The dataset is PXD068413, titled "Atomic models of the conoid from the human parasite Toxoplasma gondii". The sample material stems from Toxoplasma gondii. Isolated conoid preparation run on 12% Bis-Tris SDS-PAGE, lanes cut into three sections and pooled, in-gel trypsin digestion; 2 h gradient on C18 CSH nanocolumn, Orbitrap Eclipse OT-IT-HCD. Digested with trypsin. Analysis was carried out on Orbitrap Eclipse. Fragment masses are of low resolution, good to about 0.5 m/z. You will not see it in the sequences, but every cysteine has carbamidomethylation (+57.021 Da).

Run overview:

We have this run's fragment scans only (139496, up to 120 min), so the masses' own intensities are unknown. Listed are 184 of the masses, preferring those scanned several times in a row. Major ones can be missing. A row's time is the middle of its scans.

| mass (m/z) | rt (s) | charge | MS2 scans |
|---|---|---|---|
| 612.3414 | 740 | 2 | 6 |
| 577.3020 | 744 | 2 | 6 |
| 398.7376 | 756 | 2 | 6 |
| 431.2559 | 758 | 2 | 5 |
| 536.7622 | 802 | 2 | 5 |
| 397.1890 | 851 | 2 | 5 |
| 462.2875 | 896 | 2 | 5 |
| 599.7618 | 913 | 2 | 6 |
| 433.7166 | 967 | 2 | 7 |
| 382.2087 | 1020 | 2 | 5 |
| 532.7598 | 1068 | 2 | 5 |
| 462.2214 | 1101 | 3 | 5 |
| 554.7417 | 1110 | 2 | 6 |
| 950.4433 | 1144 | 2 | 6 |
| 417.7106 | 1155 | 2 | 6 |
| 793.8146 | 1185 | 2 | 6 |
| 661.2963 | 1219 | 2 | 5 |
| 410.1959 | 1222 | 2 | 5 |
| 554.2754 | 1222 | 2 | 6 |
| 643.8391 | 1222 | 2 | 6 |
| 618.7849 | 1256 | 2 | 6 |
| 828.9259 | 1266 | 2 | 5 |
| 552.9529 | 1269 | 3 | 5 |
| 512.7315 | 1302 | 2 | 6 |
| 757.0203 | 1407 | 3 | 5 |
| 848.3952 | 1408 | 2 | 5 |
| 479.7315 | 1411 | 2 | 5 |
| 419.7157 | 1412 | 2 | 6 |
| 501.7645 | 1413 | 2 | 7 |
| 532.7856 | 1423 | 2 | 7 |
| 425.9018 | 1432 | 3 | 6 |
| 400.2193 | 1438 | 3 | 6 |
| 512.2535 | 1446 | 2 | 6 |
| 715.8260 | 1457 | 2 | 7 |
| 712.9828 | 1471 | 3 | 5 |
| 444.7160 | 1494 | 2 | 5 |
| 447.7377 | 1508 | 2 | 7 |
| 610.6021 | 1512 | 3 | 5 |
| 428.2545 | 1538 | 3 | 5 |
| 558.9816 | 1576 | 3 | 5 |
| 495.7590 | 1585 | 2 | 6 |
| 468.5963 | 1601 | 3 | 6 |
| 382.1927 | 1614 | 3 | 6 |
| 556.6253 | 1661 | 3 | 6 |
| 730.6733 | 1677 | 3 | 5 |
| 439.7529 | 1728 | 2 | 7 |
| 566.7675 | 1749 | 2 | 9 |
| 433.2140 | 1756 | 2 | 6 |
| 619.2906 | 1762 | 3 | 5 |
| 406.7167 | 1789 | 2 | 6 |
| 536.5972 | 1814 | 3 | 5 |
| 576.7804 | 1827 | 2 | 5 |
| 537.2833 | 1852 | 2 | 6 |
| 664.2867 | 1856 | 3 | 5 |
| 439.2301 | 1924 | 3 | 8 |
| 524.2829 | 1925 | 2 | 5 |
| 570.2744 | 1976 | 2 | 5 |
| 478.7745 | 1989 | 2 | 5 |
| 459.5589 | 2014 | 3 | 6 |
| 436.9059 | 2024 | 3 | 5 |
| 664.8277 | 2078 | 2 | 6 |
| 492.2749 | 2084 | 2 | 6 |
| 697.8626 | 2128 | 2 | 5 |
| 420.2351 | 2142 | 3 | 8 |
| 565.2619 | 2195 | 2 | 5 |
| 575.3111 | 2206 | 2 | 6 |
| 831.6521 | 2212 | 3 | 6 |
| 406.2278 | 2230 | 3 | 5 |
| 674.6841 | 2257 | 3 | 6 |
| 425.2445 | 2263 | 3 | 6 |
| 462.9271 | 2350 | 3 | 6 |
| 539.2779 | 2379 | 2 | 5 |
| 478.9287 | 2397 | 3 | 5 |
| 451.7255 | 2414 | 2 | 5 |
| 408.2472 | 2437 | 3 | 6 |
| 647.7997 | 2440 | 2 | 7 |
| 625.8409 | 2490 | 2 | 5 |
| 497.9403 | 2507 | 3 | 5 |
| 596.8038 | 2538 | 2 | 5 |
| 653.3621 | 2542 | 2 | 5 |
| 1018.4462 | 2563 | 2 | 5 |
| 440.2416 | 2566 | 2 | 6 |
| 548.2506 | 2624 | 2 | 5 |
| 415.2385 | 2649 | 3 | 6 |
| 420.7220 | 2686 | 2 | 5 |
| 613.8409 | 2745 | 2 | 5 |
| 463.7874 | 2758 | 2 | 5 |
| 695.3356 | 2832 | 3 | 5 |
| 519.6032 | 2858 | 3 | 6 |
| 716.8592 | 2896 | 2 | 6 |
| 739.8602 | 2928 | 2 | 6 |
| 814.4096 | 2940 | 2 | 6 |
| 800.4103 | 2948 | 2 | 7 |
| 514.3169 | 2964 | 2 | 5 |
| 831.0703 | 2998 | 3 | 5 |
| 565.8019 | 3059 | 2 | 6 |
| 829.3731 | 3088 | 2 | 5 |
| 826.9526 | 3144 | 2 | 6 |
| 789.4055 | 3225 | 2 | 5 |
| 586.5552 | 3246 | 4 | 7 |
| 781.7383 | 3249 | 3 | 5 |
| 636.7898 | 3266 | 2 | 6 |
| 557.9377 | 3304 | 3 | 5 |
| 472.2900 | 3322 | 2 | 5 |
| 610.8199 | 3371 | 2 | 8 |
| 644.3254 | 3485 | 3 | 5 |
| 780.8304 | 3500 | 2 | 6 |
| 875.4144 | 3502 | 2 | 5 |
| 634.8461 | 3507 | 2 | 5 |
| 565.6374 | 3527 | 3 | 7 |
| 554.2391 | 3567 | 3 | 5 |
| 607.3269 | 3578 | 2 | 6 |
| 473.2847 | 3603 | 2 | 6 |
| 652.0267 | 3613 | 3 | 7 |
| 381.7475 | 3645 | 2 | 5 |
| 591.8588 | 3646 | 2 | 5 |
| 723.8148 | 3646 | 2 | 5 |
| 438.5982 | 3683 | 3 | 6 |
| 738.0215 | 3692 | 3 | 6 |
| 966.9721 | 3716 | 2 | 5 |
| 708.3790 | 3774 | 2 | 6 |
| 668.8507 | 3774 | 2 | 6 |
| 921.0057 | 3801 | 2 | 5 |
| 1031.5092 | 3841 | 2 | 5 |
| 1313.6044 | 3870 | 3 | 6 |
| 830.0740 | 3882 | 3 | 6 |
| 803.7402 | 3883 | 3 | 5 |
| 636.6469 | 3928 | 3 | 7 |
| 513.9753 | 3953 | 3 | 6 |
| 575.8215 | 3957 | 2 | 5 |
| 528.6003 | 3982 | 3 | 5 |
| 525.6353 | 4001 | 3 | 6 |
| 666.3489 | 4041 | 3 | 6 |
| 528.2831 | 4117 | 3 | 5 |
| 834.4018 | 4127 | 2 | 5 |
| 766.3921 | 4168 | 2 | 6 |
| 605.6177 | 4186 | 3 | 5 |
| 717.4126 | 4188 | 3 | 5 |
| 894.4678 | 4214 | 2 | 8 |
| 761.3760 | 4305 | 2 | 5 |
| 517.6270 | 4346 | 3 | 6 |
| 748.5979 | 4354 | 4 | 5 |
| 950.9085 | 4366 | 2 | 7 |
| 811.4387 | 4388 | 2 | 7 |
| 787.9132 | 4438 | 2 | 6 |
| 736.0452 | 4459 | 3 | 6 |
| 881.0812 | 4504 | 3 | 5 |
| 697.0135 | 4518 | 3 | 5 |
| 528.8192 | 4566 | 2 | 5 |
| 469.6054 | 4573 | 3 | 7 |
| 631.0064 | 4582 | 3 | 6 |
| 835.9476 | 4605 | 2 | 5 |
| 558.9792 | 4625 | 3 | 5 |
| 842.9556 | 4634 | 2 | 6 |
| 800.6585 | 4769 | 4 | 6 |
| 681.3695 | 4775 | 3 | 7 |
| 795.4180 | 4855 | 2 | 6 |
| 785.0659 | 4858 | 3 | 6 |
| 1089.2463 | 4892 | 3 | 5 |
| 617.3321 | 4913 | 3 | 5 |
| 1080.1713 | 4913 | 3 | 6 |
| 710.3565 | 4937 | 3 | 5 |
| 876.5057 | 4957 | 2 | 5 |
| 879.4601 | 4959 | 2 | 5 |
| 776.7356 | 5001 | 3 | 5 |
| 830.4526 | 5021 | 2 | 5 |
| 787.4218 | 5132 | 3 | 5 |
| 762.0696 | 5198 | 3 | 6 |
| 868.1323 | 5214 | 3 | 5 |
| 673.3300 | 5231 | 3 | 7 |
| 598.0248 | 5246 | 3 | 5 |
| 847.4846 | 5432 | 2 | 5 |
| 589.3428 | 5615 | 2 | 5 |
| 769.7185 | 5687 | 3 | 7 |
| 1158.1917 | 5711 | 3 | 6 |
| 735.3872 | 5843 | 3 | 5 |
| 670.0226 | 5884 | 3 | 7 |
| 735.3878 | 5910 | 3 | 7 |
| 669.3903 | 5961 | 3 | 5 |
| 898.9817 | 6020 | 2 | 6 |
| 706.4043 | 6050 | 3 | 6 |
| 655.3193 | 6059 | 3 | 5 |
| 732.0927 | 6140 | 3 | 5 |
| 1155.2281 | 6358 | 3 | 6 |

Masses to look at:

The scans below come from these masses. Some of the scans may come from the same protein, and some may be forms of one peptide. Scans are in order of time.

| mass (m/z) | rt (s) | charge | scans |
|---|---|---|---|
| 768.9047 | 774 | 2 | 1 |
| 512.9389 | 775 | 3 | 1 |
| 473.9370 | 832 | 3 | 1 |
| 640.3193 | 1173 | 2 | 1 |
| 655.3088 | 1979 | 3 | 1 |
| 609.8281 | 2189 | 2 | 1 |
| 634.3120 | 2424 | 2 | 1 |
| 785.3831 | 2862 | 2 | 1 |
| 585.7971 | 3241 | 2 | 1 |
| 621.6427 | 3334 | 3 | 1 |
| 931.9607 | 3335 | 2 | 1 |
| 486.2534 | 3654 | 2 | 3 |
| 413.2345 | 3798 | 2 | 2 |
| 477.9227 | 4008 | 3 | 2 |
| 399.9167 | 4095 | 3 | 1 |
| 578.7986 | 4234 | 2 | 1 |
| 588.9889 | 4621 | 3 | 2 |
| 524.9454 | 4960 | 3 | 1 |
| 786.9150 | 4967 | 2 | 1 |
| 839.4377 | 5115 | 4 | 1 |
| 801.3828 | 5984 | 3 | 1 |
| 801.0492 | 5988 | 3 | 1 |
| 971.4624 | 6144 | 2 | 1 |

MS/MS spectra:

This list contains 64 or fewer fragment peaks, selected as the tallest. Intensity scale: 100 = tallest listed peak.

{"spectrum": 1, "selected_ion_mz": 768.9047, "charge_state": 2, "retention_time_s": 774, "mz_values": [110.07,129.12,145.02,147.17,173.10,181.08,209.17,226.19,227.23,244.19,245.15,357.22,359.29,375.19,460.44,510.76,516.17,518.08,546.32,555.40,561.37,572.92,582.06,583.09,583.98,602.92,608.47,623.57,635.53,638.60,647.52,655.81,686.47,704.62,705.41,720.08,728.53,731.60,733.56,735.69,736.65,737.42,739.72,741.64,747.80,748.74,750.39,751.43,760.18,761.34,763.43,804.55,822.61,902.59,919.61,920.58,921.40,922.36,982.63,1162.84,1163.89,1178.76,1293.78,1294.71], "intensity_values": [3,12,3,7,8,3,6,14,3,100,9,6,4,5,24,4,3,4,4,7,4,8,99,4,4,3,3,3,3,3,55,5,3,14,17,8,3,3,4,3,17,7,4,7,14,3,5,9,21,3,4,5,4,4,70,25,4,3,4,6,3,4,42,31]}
Fragment ions: y1+ +K 147.17; y2+ +P 244.19; y3+ +D 359.29; y5+ +PV 555.40; y10+ 1162.84; y10++ 582.06; b2+ +TA 173.10; b4+ +SD 375.19; b9+ 982.63; b11+ +PV 1178.76; b12+ +D 1293.78; b12++ 647.52; y1-H2O+ 129.12; y2-H2O+ 226.19; b4-H2O+ 357.22; p-H2O++ 760.18; y10+ M+1 1163.89; b12+ M+1 1294.71
Top candidate: TASDPPKREPVDPK (90%)
Source protein: Variable surface lipoprotein (TGME49_306350, S8EVK4)

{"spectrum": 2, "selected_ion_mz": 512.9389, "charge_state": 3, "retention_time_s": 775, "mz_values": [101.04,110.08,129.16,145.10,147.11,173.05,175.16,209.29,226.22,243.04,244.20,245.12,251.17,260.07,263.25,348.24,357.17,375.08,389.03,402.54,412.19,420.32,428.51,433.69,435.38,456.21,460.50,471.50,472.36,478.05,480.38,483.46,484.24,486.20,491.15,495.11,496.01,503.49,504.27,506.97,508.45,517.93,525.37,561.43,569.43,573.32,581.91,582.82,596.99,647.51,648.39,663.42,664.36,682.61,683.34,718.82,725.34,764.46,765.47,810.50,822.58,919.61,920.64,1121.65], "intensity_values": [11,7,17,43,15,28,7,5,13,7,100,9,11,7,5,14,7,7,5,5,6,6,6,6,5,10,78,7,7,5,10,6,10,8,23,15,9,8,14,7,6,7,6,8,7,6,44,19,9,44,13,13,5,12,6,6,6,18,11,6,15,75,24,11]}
Same neutral mass as scan 1, at another charge and at about the same time. Recurring here: that scan's b2+, b4+, b12++, y1+, y2+ and y10++.
Fragment ions: y1+ +K 147.11; y2+ +P 244.20; y10++ 581.91; b2+ +TA 173.05; b3+ +S 260.07; b4+ +D 375.08; b6+ +PP 569.43; b12++ 647.51; y1-H2O+ 129.16; y2-H2O+ 226.22; b4-H2O+ 357.17; a2+ 145.10
Top candidate: TASDPPKREPVDPK (99%)
Source protein: Variable surface lipoprotein (TGME49_306350, S8EVK4)

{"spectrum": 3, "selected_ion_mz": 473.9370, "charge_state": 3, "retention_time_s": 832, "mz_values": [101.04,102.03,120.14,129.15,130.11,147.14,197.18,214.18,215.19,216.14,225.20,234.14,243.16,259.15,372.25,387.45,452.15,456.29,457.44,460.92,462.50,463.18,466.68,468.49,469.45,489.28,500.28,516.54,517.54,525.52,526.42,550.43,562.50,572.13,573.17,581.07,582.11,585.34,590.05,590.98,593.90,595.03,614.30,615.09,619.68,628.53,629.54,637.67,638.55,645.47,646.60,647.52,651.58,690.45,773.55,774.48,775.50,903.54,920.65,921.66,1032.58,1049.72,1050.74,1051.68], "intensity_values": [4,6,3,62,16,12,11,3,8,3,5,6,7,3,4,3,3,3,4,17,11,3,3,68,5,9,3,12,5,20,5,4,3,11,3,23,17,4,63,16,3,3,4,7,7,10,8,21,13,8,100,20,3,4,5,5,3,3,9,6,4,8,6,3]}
Fragment ions: y1+ +K 147.14; y2+ +S 234.14; y5+ +PAS 489.28; y6+ +R 645.47; y7+ +K 773.55; y7++ 387.45; y8+ +F 920.65; y8++ 460.92; y9+ +E 1049.72; y9++ 525.52; y10++ +E 590.05; y11++ +L 646.60; b4+ 500.28; b9++ 550.43; b10++ +S 593.90; y1-H2O+ 129.15; y9-H2O++ 516.54; y10-H2O++ 581.07; b11-H2O++ or y6-NH3+ 628.53; b11++ or y11-H2O++ 637.67; immonium F 120.14; y8+ M+1 921.66; y9+ M+1 1050.74
Top candidate: KLEEFKRPASSK (99%)
Source protein: Variable surface lipoprotein (TGME49_306350, S8EVK4)

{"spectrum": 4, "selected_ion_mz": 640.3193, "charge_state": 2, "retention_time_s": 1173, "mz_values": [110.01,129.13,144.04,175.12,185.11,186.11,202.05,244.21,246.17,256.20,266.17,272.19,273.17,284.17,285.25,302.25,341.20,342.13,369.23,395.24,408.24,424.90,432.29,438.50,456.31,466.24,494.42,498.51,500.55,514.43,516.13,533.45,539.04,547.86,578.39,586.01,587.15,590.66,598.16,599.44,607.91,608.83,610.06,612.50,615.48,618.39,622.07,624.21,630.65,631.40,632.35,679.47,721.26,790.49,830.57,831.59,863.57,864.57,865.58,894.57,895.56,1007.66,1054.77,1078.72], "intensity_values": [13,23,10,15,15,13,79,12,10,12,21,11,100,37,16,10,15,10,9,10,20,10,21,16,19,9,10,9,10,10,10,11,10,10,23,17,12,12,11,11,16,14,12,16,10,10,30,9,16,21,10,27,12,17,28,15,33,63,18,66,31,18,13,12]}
Fragment ions: y3+ +M[Oxidation]NK 408.24; y5+ +GI 578.39; y6+ +T 679.47; y8+ +SQ 894.57; y9+ +L 1007.66; y10+ +A 1078.72; b2+ +SN 202.05; b3+ +A 273.17; y2-NH3+ 244.21; y7-NH3+ 790.49; b2-NH3+ 185.11; b3-NH3+ 256.20; b4-NH3+ 369.23; b5-NH3+ 456.31; p-H2O++ 631.40; y8+ M+1 895.56
Top candidate: SNALSQTGIM[Oxidation]NK (99%)
Source protein: isocitrate dehydrogenase (NADP(+)) (TGME49_266760, A0A125YV86)

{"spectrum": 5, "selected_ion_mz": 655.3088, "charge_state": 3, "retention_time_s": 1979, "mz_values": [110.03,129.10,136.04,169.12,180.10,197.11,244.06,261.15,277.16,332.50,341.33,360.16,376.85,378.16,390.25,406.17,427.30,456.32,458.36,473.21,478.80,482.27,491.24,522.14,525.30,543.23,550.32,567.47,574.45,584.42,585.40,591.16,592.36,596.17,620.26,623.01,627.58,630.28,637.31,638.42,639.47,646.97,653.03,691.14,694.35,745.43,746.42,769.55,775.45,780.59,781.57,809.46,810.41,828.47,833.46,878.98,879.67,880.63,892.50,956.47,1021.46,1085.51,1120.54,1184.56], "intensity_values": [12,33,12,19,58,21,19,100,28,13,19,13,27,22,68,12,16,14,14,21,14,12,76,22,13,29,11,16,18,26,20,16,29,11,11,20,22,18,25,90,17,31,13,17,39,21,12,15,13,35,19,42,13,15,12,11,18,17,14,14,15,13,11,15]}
Fragment ions: y5+ 637.31; y6+ +G 694.35; y7+ +D 809.46; y8+ +M[Oxidation] 956.47; y8++ 478.80; y9+ +E 1085.51; y9++ 543.23; y10+ +V 1184.56; y12++ +PV 691.14; b3+ +IKV 341.33; b4+ +D 456.32; b5+ +Q 584.42; b7+ +PV 780.59; b8+ +V 879.67; y5-NH3+ 620.26; b7+ M+1 781.57; y7+ M+1 810.41
Top candidate: IKVDQPVVEM[Oxidation]DGDEM[Oxidation]AR (99%)
Source protein: isocitrate dehydrogenase (NADP(+)) (TGME49_266760, A0A125YV86)

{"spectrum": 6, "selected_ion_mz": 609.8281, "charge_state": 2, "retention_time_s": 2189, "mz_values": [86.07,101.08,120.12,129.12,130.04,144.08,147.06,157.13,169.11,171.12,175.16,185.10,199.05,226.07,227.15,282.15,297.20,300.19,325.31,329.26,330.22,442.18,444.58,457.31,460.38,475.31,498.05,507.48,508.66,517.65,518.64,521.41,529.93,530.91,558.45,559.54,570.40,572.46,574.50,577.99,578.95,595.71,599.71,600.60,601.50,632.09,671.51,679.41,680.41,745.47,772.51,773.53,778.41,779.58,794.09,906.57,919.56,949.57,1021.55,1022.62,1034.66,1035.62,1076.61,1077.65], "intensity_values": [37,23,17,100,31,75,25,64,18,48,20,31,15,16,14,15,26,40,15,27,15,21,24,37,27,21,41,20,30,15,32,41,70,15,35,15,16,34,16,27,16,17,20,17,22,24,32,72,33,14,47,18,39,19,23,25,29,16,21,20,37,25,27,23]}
Fragment ions: y1+ +R 175.16; y3+ +PG 329.26; y4+ +K 457.31; y5+ +D 572.46; y6+ +V 671.51; y7+ +T 772.51; y8+ +F 919.56; y8++ 460.38; y9+ +D 1034.66; y10++ +L 574.50; b2+ +AL 185.10; b3+ +D 300.19; b3-H2O+ 282.15; a2+ or y1-H2O+ 157.13; immonium L/I 86.07; immonium F 120.12; y7+ M+1 773.53; y9+ M+1 1035.62
Top candidate: ALDFTVDKPGR (99%)
Source protein: isocitrate dehydrogenase (NADP(+)) (TGME49_266760, A0A125YV86)

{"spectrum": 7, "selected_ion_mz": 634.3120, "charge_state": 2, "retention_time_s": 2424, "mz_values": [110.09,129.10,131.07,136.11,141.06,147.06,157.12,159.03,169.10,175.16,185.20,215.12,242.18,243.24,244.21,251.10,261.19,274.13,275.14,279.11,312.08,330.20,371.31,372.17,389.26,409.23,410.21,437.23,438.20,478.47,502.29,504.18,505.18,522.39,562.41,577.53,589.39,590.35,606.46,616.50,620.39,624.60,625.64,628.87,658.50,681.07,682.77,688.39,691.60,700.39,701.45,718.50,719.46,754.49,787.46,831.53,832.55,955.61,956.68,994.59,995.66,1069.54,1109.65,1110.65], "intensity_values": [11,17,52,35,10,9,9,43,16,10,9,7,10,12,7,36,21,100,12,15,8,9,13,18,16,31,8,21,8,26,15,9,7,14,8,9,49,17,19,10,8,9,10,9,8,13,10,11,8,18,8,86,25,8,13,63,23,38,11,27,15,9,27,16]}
Fragment ions: y1+ +K 147.06; y2+ +N 261.19; y3+ +Q 389.26; y4+ +L 502.29; y5+ +S 589.39; y6+ +E 718.50; y7+ +I 831.53; y8+ +Y 994.59; y9+ +D 1109.65; b2+ +SA 159.03; b3+ +D 274.13; b4+ +Y 437.23; y1-H2O+ 129.10; y2-H2O+ 243.24; y3-H2O+ 371.31; y6-H2O+ 700.39; b2-H2O+ 141.06; a2+ 131.07; a4+ 409.23; p-H2O++ 625.64; immonium Y 136.11; b4+ M+1 438.20; y5+ M+1 590.35; y6+ M+1 719.46; y7+ M+1 832.55; y8+ M+1 995.66; y9+ M+1 1110.65
Top candidate: SADYIESLQNK (99%)
Source protein: Variable surface lipoprotein (TGME49_306350, S8EVK4)

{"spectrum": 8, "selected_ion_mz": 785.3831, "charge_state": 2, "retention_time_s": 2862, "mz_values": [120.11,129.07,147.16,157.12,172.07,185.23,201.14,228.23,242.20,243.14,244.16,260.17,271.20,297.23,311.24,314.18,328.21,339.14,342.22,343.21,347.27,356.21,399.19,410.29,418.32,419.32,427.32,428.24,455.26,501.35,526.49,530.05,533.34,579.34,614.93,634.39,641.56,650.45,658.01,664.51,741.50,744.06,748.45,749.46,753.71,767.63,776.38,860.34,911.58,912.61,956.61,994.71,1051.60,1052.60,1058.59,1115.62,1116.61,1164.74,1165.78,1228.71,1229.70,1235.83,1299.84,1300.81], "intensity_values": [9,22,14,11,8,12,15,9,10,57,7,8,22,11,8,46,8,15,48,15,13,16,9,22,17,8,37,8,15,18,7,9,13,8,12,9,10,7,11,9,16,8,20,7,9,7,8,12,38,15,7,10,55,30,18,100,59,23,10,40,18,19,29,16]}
Fragment ions: y1+ +K 147.16; y2+ +I 260.17; y3+ +S 347.27; y4+ +A 418.32; y5+ +D 533.34; y6+ +T 634.39; y7+ +N 748.45; y8+ +Y 911.58; y9+ +M[Oxidation] 1058.59; y9++ 530.05; y10+ +G 1115.62; y11+ +L 1228.71; y11++ 614.93; y12+ +A 1299.84; y12++ 650.45; b3+ +GGG 172.07; b4+ +V 271.20; b5+ +A 342.22; b6+ +L 455.26; y2-H2O+ 242.20; a5+ 314.18; a6+ 427.32; p-H2O++ 776.38; y7+ M+1 749.46; y8+ M+1 912.61; y10+ M+1 1116.61; y11+ M+1 1229.70; y12+ M+1 1300.81
Top candidate: GGGVALGM[Oxidation]YNTDASIK (99%)
Source protein: isocitrate dehydrogenase (NADP(+)) (TGME49_266760, A0A125YV86)

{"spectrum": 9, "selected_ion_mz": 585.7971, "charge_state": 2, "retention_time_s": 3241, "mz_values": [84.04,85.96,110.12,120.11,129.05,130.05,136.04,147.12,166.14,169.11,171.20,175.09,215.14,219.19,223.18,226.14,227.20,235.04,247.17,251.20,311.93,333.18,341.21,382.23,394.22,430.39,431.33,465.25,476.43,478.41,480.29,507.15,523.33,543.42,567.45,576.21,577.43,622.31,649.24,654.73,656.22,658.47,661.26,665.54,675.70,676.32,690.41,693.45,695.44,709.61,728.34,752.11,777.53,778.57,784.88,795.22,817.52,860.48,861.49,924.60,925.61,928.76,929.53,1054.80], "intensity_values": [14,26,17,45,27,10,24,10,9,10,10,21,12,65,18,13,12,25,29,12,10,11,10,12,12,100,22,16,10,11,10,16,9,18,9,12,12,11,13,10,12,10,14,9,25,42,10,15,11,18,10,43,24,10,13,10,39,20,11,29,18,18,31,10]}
Fragment ions: y1+ +K 147.12; y3+ +AD 333.18; y4+ +P 430.39; y5+ +I 543.42; y6+ +F 690.41; y7+ +S 777.53; y8+ +M[Oxidation] 924.60; b2+ +FV 247.17; b3+ +M[Oxidation] 394.22; a2+ 219.19; y4+ M+1 431.33; y7+ M+1 778.57; y8+ M+1 925.61
Top candidate: FVM[Oxidation]SFIPADK (99%)
Source protein: isocitrate dehydrogenase (NADP(+)) (TGME49_266760, A0A125YV86)

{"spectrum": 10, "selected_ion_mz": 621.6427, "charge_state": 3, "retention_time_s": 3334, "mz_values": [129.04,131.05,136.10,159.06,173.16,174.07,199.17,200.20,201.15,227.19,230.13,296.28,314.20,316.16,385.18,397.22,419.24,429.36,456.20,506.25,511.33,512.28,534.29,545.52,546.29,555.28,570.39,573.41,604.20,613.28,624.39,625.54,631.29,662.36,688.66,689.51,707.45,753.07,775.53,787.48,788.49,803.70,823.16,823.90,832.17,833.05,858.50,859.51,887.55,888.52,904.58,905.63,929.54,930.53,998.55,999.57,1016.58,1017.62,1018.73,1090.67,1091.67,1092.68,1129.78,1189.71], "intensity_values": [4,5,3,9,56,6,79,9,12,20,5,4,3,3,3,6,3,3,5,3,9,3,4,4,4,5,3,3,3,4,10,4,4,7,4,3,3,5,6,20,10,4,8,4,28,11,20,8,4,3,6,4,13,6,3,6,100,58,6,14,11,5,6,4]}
Fragment ions: y4+ 419.24; y5+ +D 534.29; y6+ +K 662.36; y7+ +I 775.53; y8+ +E 904.58; y9+ +W 1090.67; y10+ +V 1189.71; y12++ +DA 688.66; y13++ +E 753.07; y14++ +T 803.70; y15++ +G 832.17; b2+ +SL 201.15; y8-NH3+ 887.55; a2+ 173.16; immonium W 159.06; y8+ M+1 905.63; y9+ M+1 1091.67
Top candidate: SLGTEDAVWEIKDNTGK (99%)
Source protein: Variable surface lipoprotein (TGME49_306350, S8EVK4)

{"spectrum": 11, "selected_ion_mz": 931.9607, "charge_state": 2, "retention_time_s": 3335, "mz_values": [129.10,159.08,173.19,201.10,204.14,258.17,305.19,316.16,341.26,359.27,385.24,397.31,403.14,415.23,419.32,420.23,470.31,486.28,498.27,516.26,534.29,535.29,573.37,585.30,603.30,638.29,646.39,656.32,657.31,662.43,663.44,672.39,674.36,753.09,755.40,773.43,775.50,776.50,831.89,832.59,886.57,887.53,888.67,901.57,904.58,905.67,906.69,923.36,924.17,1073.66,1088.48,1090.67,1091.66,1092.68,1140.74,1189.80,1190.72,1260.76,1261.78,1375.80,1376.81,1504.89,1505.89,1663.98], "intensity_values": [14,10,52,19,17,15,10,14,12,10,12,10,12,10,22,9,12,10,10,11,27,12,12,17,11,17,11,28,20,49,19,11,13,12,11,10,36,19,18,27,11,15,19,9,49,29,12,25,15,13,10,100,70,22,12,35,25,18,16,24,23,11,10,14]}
Same neutral mass as scan 10, at another charge and at about the same time. Recurring here: scan 10's y5+, y6+, y7+, y8+, y9+, y10+, y13++ and y15++.
Fragment ions: y2+ +GK 204.14; y3+ +T 305.19; y4+ +N 419.32; y5+ +D 534.29; y6+ +K 662.43; y7+ +I 775.50; y8+ +E 904.58; y9+ +W 1090.67; y10+ +V 1189.80; y11+ +A 1260.76; y12+ +D 1375.80; y13+ +E 1504.89; y13++ 753.09; y15++ +GT 831.89; y16++ +L 888.67; b2+ +SL 201.10; b3+ +G 258.17; b4+ +T 359.27; b6+ +ED 603.30; b7+ +A 674.36; b8+ +V 773.43; b10+ +WE 1088.48; y1-H2O+ 129.10; y5-H2O+ 516.26; y8-H2O+ 886.57; y8-NH3+ 887.53; y9-NH3+ 1073.66; b4-H2O+ 341.26; b5-H2O+ 470.31; b6-H2O+ 585.30; b7-H2O+ 656.32; b8-H2O+ 755.40; a2+ 173.19; a7+ 646.39; p-H2O++ 923.36; immonium W 159.08; y5+ M+1 535.29; y6+ M+1 663.44; y7+ M+1 776.50; y8+ M+1 905.67; y9+ M+1 1091.66; y10+ M+1 1190.72; y11+ M+1 1261.78; y12+ M+1 1376.81; y13+ M+1 1505.89
Top candidate: SLGTEDAVWEIKDNTGK (99%)
Source protein: Variable surface lipoprotein (TGME49_306350, S8EVK4)

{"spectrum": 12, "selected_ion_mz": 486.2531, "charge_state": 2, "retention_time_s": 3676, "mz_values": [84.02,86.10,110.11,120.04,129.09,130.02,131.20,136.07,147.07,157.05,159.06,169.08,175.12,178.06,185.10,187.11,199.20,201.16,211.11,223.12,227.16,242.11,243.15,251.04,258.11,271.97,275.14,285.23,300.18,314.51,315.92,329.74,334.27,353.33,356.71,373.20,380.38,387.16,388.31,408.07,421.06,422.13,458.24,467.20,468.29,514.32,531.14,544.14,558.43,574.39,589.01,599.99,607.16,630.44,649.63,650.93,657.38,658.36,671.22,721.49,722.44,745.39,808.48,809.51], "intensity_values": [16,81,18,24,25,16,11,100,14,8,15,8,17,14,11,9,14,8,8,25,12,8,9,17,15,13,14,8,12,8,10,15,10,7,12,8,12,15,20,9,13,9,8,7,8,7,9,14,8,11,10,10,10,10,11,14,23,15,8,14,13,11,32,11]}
Fragment ions: y1+ +K 147.07; y2+ +Q 275.14; y3+ +L 388.31; y4+ +W 574.39; y5+ +F 721.49; y6+ +S 808.48; b2+ +YS 251.04; y1-H2O+ 129.09; y2-NH3+ 258.11; a2+ 223.12; immonium L/I 86.10; immonium F 120.04; immonium W 159.06; y6+ M+1 809.51
Top candidate: YSFWLQK (99%)
Source protein: Variable surface lipoprotein (TGME49_306350, S8EVK4)

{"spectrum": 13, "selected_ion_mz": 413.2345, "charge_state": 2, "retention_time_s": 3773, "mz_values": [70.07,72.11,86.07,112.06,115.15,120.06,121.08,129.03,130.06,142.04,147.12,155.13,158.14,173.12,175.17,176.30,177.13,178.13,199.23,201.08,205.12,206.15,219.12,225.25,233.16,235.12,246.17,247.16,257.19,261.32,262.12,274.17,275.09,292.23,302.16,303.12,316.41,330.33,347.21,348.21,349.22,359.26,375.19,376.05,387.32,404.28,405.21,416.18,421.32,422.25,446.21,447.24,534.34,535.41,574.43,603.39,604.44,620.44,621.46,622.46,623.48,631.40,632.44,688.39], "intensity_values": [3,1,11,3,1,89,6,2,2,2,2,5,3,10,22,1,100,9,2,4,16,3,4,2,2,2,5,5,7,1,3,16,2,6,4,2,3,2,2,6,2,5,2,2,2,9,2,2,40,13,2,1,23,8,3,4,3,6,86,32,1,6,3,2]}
Fragment ions: y1+ +R 175.17; y3+ +FV 421.32; y4+ +L 534.34; y5+ +S 621.46; b2+ +GF 205.12; b3+ +S 292.23; y1-NH3+ 158.14; y2-NH3+ 257.19; y5-H2O+ 603.39; b4-H2O+ 387.32; a2+ 177.13; b3-H2O+ or y2+ 274.17; immonium V 72.11; immonium L/I 86.07; immonium F 120.06; y3+ M+1 422.25; y4+ M+1 535.41; y5+ M+1 622.46
Top candidate: GFSLFVR (99%)
Source protein: Variable surface lipoprotein (TGME49_306350, S8EVK4)

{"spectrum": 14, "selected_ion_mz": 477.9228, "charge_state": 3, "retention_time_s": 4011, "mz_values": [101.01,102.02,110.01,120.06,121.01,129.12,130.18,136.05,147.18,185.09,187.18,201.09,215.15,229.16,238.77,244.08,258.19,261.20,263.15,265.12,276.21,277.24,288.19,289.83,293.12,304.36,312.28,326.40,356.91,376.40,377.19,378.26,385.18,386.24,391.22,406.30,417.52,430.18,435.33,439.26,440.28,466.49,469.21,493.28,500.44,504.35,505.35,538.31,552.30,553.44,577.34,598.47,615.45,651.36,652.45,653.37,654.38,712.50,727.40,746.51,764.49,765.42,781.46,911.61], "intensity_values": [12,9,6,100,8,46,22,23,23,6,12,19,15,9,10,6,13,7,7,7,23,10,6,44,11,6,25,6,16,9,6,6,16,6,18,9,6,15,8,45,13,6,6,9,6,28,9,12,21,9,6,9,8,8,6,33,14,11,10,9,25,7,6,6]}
Fragment ions: y1+ +K 147.18; y3+ +YE 439.26; y4+ +I 552.30; y5+ +T 653.37; y6+ +Q 781.46; b4+ 504.35; b5+ +F 651.36; b5++ 326.40; y1-H2O+ 129.12; b2-H2O+ or y2-H2O+ 258.19; y2+ or b2+ 276.21; b3+ or y6++ 391.22; immonium F 120.06; immonium Y 136.05; y3+ M+1 440.28; b4+ M+1 505.35; y4+ M+1 553.44; y5+ M+1 654.38
Top candidate: FKDIFQTIYEK (99%)
Source protein: isocitrate dehydrogenase (NADP(+)) (TGME49_266760, A0A125YV86)

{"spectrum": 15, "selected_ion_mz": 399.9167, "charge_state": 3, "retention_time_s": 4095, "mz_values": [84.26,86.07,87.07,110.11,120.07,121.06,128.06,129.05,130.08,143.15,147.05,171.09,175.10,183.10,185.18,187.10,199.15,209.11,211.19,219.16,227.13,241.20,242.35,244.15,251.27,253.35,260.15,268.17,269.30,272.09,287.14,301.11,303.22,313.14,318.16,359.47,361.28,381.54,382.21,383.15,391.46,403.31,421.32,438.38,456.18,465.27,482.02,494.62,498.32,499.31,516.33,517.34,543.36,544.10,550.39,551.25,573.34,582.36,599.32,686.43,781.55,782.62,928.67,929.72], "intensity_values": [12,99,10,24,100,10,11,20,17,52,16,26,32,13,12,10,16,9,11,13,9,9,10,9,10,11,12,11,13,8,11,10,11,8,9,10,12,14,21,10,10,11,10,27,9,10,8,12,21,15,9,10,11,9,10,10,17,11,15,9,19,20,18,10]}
Fragment ions: y1+ +K 147.05; y2+ +L 260.15; y3+ +T 361.28; y4+ +H 498.32; y7+ +GLI 781.55; y7++ 391.46; y8+ +F 928.67; y8++ 465.27; b2+ +VA 171.09; a2+ 143.15; immonium L/I 86.07; immonium H 110.11; immonium F 120.07; y8+ M+1 929.72
Top candidate: VAVFGLIHTLK (99%)
Source protein: 3'5'-cyclic nucleotide phosphodiesterase domain-containing protein (TGME49_272650, S8F1W3)

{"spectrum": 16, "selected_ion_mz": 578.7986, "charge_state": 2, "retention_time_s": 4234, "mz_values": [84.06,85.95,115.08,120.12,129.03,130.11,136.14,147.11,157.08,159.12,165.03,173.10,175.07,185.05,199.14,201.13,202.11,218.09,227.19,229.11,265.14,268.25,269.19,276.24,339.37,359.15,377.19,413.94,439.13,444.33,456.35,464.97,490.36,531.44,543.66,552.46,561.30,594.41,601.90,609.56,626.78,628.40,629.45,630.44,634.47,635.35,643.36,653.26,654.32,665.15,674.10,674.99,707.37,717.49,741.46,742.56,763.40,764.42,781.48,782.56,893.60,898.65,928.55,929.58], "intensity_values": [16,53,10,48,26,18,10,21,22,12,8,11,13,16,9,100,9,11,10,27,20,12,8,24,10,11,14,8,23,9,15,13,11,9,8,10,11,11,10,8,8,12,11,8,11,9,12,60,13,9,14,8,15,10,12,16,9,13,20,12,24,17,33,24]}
Compared with scan 14, this peptide measures about 275.16 Da lighter. Recurring here: scan 14's y1+, y3+, y4+, y5+ and y6+. Moved by the same mass: that scan's b4+ to 229.11 (b2+ here).
Fragment ions: y1+ +K 147.11; y2+ +E 276.24; y3+ +Y 439.13; y4+ +I 552.46; y5+ +T 653.26; y6+ +Q 781.48; y7+ +F 928.55; y7++ 464.97; b2+ +DI 229.11; y1-H2O+ 129.03; y6-H2O+ 763.40; y6-NH3+ 764.42; a2+ 201.13; immonium L/I 85.95; immonium F 120.12; immonium Y 136.14; y5+ M+1 654.32; y6+ M+1 782.56; y7+ M+1 929.58
Top candidate: DIFQTIYEK (99%)
Source protein: isocitrate dehydrogenase (NADP(+)) (TGME49_266760, A0A125YV86)

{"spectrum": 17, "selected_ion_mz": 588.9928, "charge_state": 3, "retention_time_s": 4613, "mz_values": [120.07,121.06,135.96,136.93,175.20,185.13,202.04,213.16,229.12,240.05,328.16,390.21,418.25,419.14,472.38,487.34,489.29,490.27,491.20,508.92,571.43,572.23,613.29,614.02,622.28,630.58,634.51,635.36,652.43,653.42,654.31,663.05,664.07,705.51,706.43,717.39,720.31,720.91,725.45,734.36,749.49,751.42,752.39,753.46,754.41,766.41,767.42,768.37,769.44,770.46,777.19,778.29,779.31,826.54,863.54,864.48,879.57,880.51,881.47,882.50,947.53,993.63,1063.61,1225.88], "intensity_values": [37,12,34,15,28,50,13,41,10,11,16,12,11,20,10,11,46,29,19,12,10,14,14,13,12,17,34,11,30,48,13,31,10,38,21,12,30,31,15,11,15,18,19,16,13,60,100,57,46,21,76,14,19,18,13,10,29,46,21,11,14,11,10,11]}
Fragment ions: y1+ +R 175.20; y5+ 487.34; y6+ +F 634.51; y7+ +A 705.51; y9+ +NK 947.53; y11+ +YD 1225.88; y11++ 613.29; y12++ +V 663.05; y13++ +D 720.31; y14++ +I 777.19; y15++ +V 826.54; b2+ +IV 213.16; b14++ 767.42; a2+ 185.13; immonium F 120.07; immonium Y 135.96; y6+ M+1 635.36; y7+ M+1 706.43
Top candidate: IVIDVYDNKAFAALGR (99%)
Source protein: Variable surface lipoprotein (TGME49_306350, S8EVK4)

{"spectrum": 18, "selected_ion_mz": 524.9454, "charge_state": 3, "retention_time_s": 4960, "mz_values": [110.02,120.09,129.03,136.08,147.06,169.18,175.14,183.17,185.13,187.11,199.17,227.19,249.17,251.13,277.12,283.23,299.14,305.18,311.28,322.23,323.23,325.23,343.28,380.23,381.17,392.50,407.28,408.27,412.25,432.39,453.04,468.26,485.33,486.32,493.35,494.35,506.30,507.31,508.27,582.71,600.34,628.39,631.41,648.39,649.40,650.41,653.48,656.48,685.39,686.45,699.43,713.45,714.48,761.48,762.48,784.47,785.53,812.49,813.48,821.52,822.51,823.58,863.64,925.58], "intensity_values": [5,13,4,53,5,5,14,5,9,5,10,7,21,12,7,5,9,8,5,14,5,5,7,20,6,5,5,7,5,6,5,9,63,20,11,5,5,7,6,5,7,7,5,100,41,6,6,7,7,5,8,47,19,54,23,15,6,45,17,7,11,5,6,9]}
Fragment ions: y1+ +R 175.14; y2+ +F 322.23; y3+ +Y 485.33; y4+ +Y 648.39; y5+ +L 761.48; b2+ +LH 251.13; b3+ +E 380.23; b4+ +L 493.35; b5+ +Y 656.48; b6+ +G 713.45; b7+ +V 812.49; b8+ +L 925.58; y2-NH3+ 305.18; y3-NH3+ 468.26; a5+ 628.39; immonium F 120.09; immonium Y 136.08; b3+ M+1 381.17; y3+ M+1 486.32; y4+ M+1 649.40; b6+ M+1 714.48; y5+ M+1 762.48; b7+ M+1 813.48
Top candidate: LHELYGVLYYFR (99%)
Source protein: Variable surface lipoprotein (TGME49_306350, S8EVK4)

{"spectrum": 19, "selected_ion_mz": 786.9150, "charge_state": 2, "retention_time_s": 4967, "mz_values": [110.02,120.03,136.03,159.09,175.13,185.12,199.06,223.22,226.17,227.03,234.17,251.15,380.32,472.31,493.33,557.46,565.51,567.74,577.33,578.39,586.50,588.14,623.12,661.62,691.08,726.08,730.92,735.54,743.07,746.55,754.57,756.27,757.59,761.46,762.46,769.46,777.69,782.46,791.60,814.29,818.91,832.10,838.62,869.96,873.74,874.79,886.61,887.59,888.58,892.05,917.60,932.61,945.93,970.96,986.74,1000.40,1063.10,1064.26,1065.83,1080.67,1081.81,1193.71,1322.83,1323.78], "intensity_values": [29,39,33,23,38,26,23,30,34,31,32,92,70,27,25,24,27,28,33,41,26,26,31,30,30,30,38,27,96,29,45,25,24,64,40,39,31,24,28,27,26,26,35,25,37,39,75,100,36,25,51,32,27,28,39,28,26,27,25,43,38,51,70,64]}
Same neutral mass as scan 18, in a different charge state and at about the same time. Shared peaks include scan 18's b2+, b3+, b4+, y1+ and y5+.
Fragment ions: y1+ +R 175.13; y5+ 761.46; y7+ +GV 917.60; y8+ +Y 1080.67; y9+ +L 1193.71; y10+ +E 1322.83; b2+ +LH 251.15; b3+ +E 380.32; b4+ +L 493.33; a2+ 223.22; immonium H 110.02; immonium F 120.03; immonium Y 136.03; y5+ M+1 762.46; y10+ M+1 1323.78
Top candidate: LHELYGVLYYFR (99%)
Source protein: Variable surface lipoprotein (TGME49_306350, S8EVK4)

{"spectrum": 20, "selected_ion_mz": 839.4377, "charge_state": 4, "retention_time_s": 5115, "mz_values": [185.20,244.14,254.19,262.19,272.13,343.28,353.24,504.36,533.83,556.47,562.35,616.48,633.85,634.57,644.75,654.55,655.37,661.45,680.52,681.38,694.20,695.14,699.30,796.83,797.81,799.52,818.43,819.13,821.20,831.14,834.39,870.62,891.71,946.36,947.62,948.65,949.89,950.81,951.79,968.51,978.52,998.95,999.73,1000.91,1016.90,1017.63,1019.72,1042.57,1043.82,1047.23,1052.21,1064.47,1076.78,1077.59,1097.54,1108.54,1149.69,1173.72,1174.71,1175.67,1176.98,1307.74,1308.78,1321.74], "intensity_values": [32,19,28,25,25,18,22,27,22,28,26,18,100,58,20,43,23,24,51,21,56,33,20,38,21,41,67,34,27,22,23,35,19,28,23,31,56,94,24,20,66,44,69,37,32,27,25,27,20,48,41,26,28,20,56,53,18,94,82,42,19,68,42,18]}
Fragment ions: no assignments
Top candidate: not identified

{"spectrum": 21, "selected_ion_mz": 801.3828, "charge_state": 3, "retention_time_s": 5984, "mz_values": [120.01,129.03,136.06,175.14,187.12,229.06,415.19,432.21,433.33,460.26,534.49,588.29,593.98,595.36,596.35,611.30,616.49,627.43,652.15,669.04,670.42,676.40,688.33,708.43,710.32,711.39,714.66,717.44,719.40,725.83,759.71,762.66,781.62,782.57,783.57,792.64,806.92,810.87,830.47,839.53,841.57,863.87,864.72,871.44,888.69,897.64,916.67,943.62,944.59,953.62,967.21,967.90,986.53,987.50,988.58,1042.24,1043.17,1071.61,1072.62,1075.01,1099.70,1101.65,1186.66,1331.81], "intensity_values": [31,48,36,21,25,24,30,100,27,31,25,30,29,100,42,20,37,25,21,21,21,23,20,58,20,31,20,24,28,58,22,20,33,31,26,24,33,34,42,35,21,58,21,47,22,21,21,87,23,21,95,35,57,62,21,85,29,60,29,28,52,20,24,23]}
Fragment ions: y3+ +PCR 432.21; y4+ +Y 595.36; y5+ +L 708.43; y6+ +Y 871.44; y7+ +D 986.53; y8+ +L 1099.70; b4+ 460.26; b6+ +EQ 717.44; b7+ +L 830.47; b8+ +L 943.62; b9+ +Q 1071.61; b10++ +C 616.49; b11++ +A 652.15; y1+ or a2+ 175.14; immonium Y 136.06; y3+ M+1 433.33; y4+ M+1 596.35; b8+ M+1 944.59; b9+ M+1 1072.62
Top candidate: DSTREQLLQCALDYLYPCR with an M+1 precursor (99%)
Source protein: Variable surface lipoprotein (TGME49_306350, S8EVK4)

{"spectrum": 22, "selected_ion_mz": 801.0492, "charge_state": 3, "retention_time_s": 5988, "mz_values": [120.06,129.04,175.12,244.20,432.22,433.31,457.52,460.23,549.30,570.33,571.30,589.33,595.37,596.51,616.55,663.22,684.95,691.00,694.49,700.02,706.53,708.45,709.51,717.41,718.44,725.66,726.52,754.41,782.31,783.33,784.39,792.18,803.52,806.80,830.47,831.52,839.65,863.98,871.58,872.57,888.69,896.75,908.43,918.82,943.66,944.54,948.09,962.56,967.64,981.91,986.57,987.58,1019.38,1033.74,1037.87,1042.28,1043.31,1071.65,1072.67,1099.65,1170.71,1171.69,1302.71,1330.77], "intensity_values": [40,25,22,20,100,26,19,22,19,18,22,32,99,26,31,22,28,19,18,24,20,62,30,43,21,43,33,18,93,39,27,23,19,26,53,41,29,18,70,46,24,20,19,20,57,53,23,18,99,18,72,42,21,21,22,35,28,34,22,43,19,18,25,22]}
Fragment ions: y3+ +PCR 432.22; y4+ +Y 595.37; y5+ +L 708.45; y6+ +Y 871.58; y7+ +D 986.57; y8+ +L 1099.65; y9+ +A 1170.71; y10+ +C 1330.77; b4+ 460.23; b5+ +E 589.33; b6+ +Q 717.41; b7+ +L 830.47; b8+ +L 943.66; b9+ +Q 1071.65; b10++ +C 616.55; b11+ +A 1302.71; y15-H2O++ 962.56; b5-H2O+ 571.30; y1+ or a2+ 175.12; y3+ M+1 433.31; y4+ M+1 596.51; y5+ M+1 709.51; b6+ M+1 718.44; y6+ M+1 872.57; y7+ M+1 987.58; b9+ M+1 1072.67
Top candidate: DSTREQLLQCALDYLYPCR (99%)
Source protein: Variable surface lipoprotein (TGME49_306350, S8EVK4)

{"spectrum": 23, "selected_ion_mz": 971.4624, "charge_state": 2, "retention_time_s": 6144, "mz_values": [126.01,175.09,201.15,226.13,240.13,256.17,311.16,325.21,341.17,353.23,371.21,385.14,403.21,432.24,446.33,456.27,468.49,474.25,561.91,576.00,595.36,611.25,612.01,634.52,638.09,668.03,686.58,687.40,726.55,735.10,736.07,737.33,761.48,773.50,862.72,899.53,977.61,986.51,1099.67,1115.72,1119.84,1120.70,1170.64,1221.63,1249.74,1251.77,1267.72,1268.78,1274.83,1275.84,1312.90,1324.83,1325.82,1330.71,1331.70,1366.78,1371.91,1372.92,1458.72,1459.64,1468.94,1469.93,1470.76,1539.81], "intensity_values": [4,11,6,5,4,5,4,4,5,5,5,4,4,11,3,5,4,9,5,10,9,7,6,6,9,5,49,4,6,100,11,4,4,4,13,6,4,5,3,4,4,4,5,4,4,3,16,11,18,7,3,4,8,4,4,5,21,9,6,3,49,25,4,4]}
Compared with scan 22, the neutral mass is about 459.22 Da lighter. The peaks in common include scan 22's y3+, y7+, y8+ and y9+. Moved by the same mass: that scan's b7+ to 371.21 (b3+ here).
Fragment ions: y1+ +R 175.09; y3+ +PC 432.24; y7+ 986.51; y8+ +L 1099.67; y9+ +A 1170.64; y11+ +QC 1458.72; b3+ +EQL 371.21; b2-H2O+ 240.13; b3-H2O+ 353.23; a4+ 456.27; y4+ or b5-NH3+ 595.36; y11+ M+1 1459.64
Top candidate: EQLLQCALDYLYPCR (90%)
Source protein: Variable surface lipoprotein (TGME49_306350, S8EVK4)

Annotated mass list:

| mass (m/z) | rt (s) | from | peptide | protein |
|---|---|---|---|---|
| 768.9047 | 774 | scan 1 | TASDPPKREPVDPK | Variable surface lipoprotein (S8EVK4) |
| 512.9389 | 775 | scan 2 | TASDPPKREPVDPK | Variable surface lipoprotein (S8EVK4) |
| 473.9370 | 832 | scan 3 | KLEEFKRPASSK | Variable surface lipoprotein (S8EVK4) |
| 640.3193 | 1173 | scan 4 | SNALSQTGIM[Oxidation]NK | isocitrate dehydrogenase (NADP(+)) (A0A125YV86) |
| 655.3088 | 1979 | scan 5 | IKVDQPVVEM[Oxidation]DGDEM[Oxidation]AR | isocitrate dehydrogenase (NADP(+)) (A0A125YV86) |
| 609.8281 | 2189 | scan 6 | ALDFTVDKPGR | isocitrate dehydrogenase (NADP(+)) (A0A125YV86) |
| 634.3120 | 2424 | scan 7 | SADYIESLQNK | Variable surface lipoprotein (S8EVK4) |
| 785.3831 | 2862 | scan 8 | GGGVALGM[Oxidation]YNTDASIK | isocitrate dehydrogenase (NADP(+)) (A0A125YV86) |
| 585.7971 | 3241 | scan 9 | FVM[Oxidation]SFIPADK | isocitrate dehydrogenase (NADP(+)) (A0A125YV86) |
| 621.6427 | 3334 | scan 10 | SLGTEDAVWEIKDNTGK | Variable surface lipoprotein (S8EVK4) |
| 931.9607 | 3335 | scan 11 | SLGTEDAVWEIKDNTGK | Variable surface lipoprotein (S8EVK4) |
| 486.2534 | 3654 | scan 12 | YSFWLQK | Variable surface lipoprotein (S8EVK4) |
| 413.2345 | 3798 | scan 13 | GFSLFVR | Variable surface lipoprotein (S8EVK4) |
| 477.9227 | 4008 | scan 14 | FKDIFQTIYEK | isocitrate dehydrogenase (NADP(+)) (A0A125YV86) |
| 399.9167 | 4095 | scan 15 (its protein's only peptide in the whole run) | VAVFGLIHTLK | 3'5'-cyclic nucleotide phosphodiesterase domain-containing protein (S8F1W3) (rests on one peptide) |
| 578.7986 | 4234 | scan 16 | DIFQTIYEK | isocitrate dehydrogenase (NADP(+)) (A0A125YV86) |
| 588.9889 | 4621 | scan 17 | IVIDVYDNKAFAALGR | Variable surface lipoprotein (S8EVK4) |
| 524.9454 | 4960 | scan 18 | LHELYGVLYYFR | Variable surface lipoprotein (S8EVK4) |
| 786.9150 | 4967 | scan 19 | LHELYGVLYYFR | Variable surface lipoprotein (S8EVK4) |
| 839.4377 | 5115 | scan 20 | no label | - |
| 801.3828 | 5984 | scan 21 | DSTREQLLQCALDYLYPCR with an M+1 precursor | Variable surface lipoprotein (S8EVK4) |
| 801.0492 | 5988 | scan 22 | DSTREQLLQCALDYLYPCR | Variable surface lipoprotein (S8EVK4) |
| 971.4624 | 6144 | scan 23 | EQLLQCALDYLYPCR | Variable surface lipoprotein (S8EVK4) |

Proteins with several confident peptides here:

- Scans 1, 2, 3, 7, 10, 11, 12, 13, 17, 18, 19, 21, 22 and 23: 10 peptides of Variable surface lipoprotein (TGME49_306350, S8EVK4). These scans cover residues 75-81, 93-103, 146-164, 170-181, 296-309, 314-332, 394-409 and 418-434 of its 876 residues.
- Scans 4, 5, 6, 8, 9, 14 and 16: 7 peptides of isocitrate dehydrogenase (NADP(+)) (TGME49_266760, A0A125YV86). These scans cover residues 164-175, 182-198, 319-339, 352-367 and 400-410 of its 594 residues.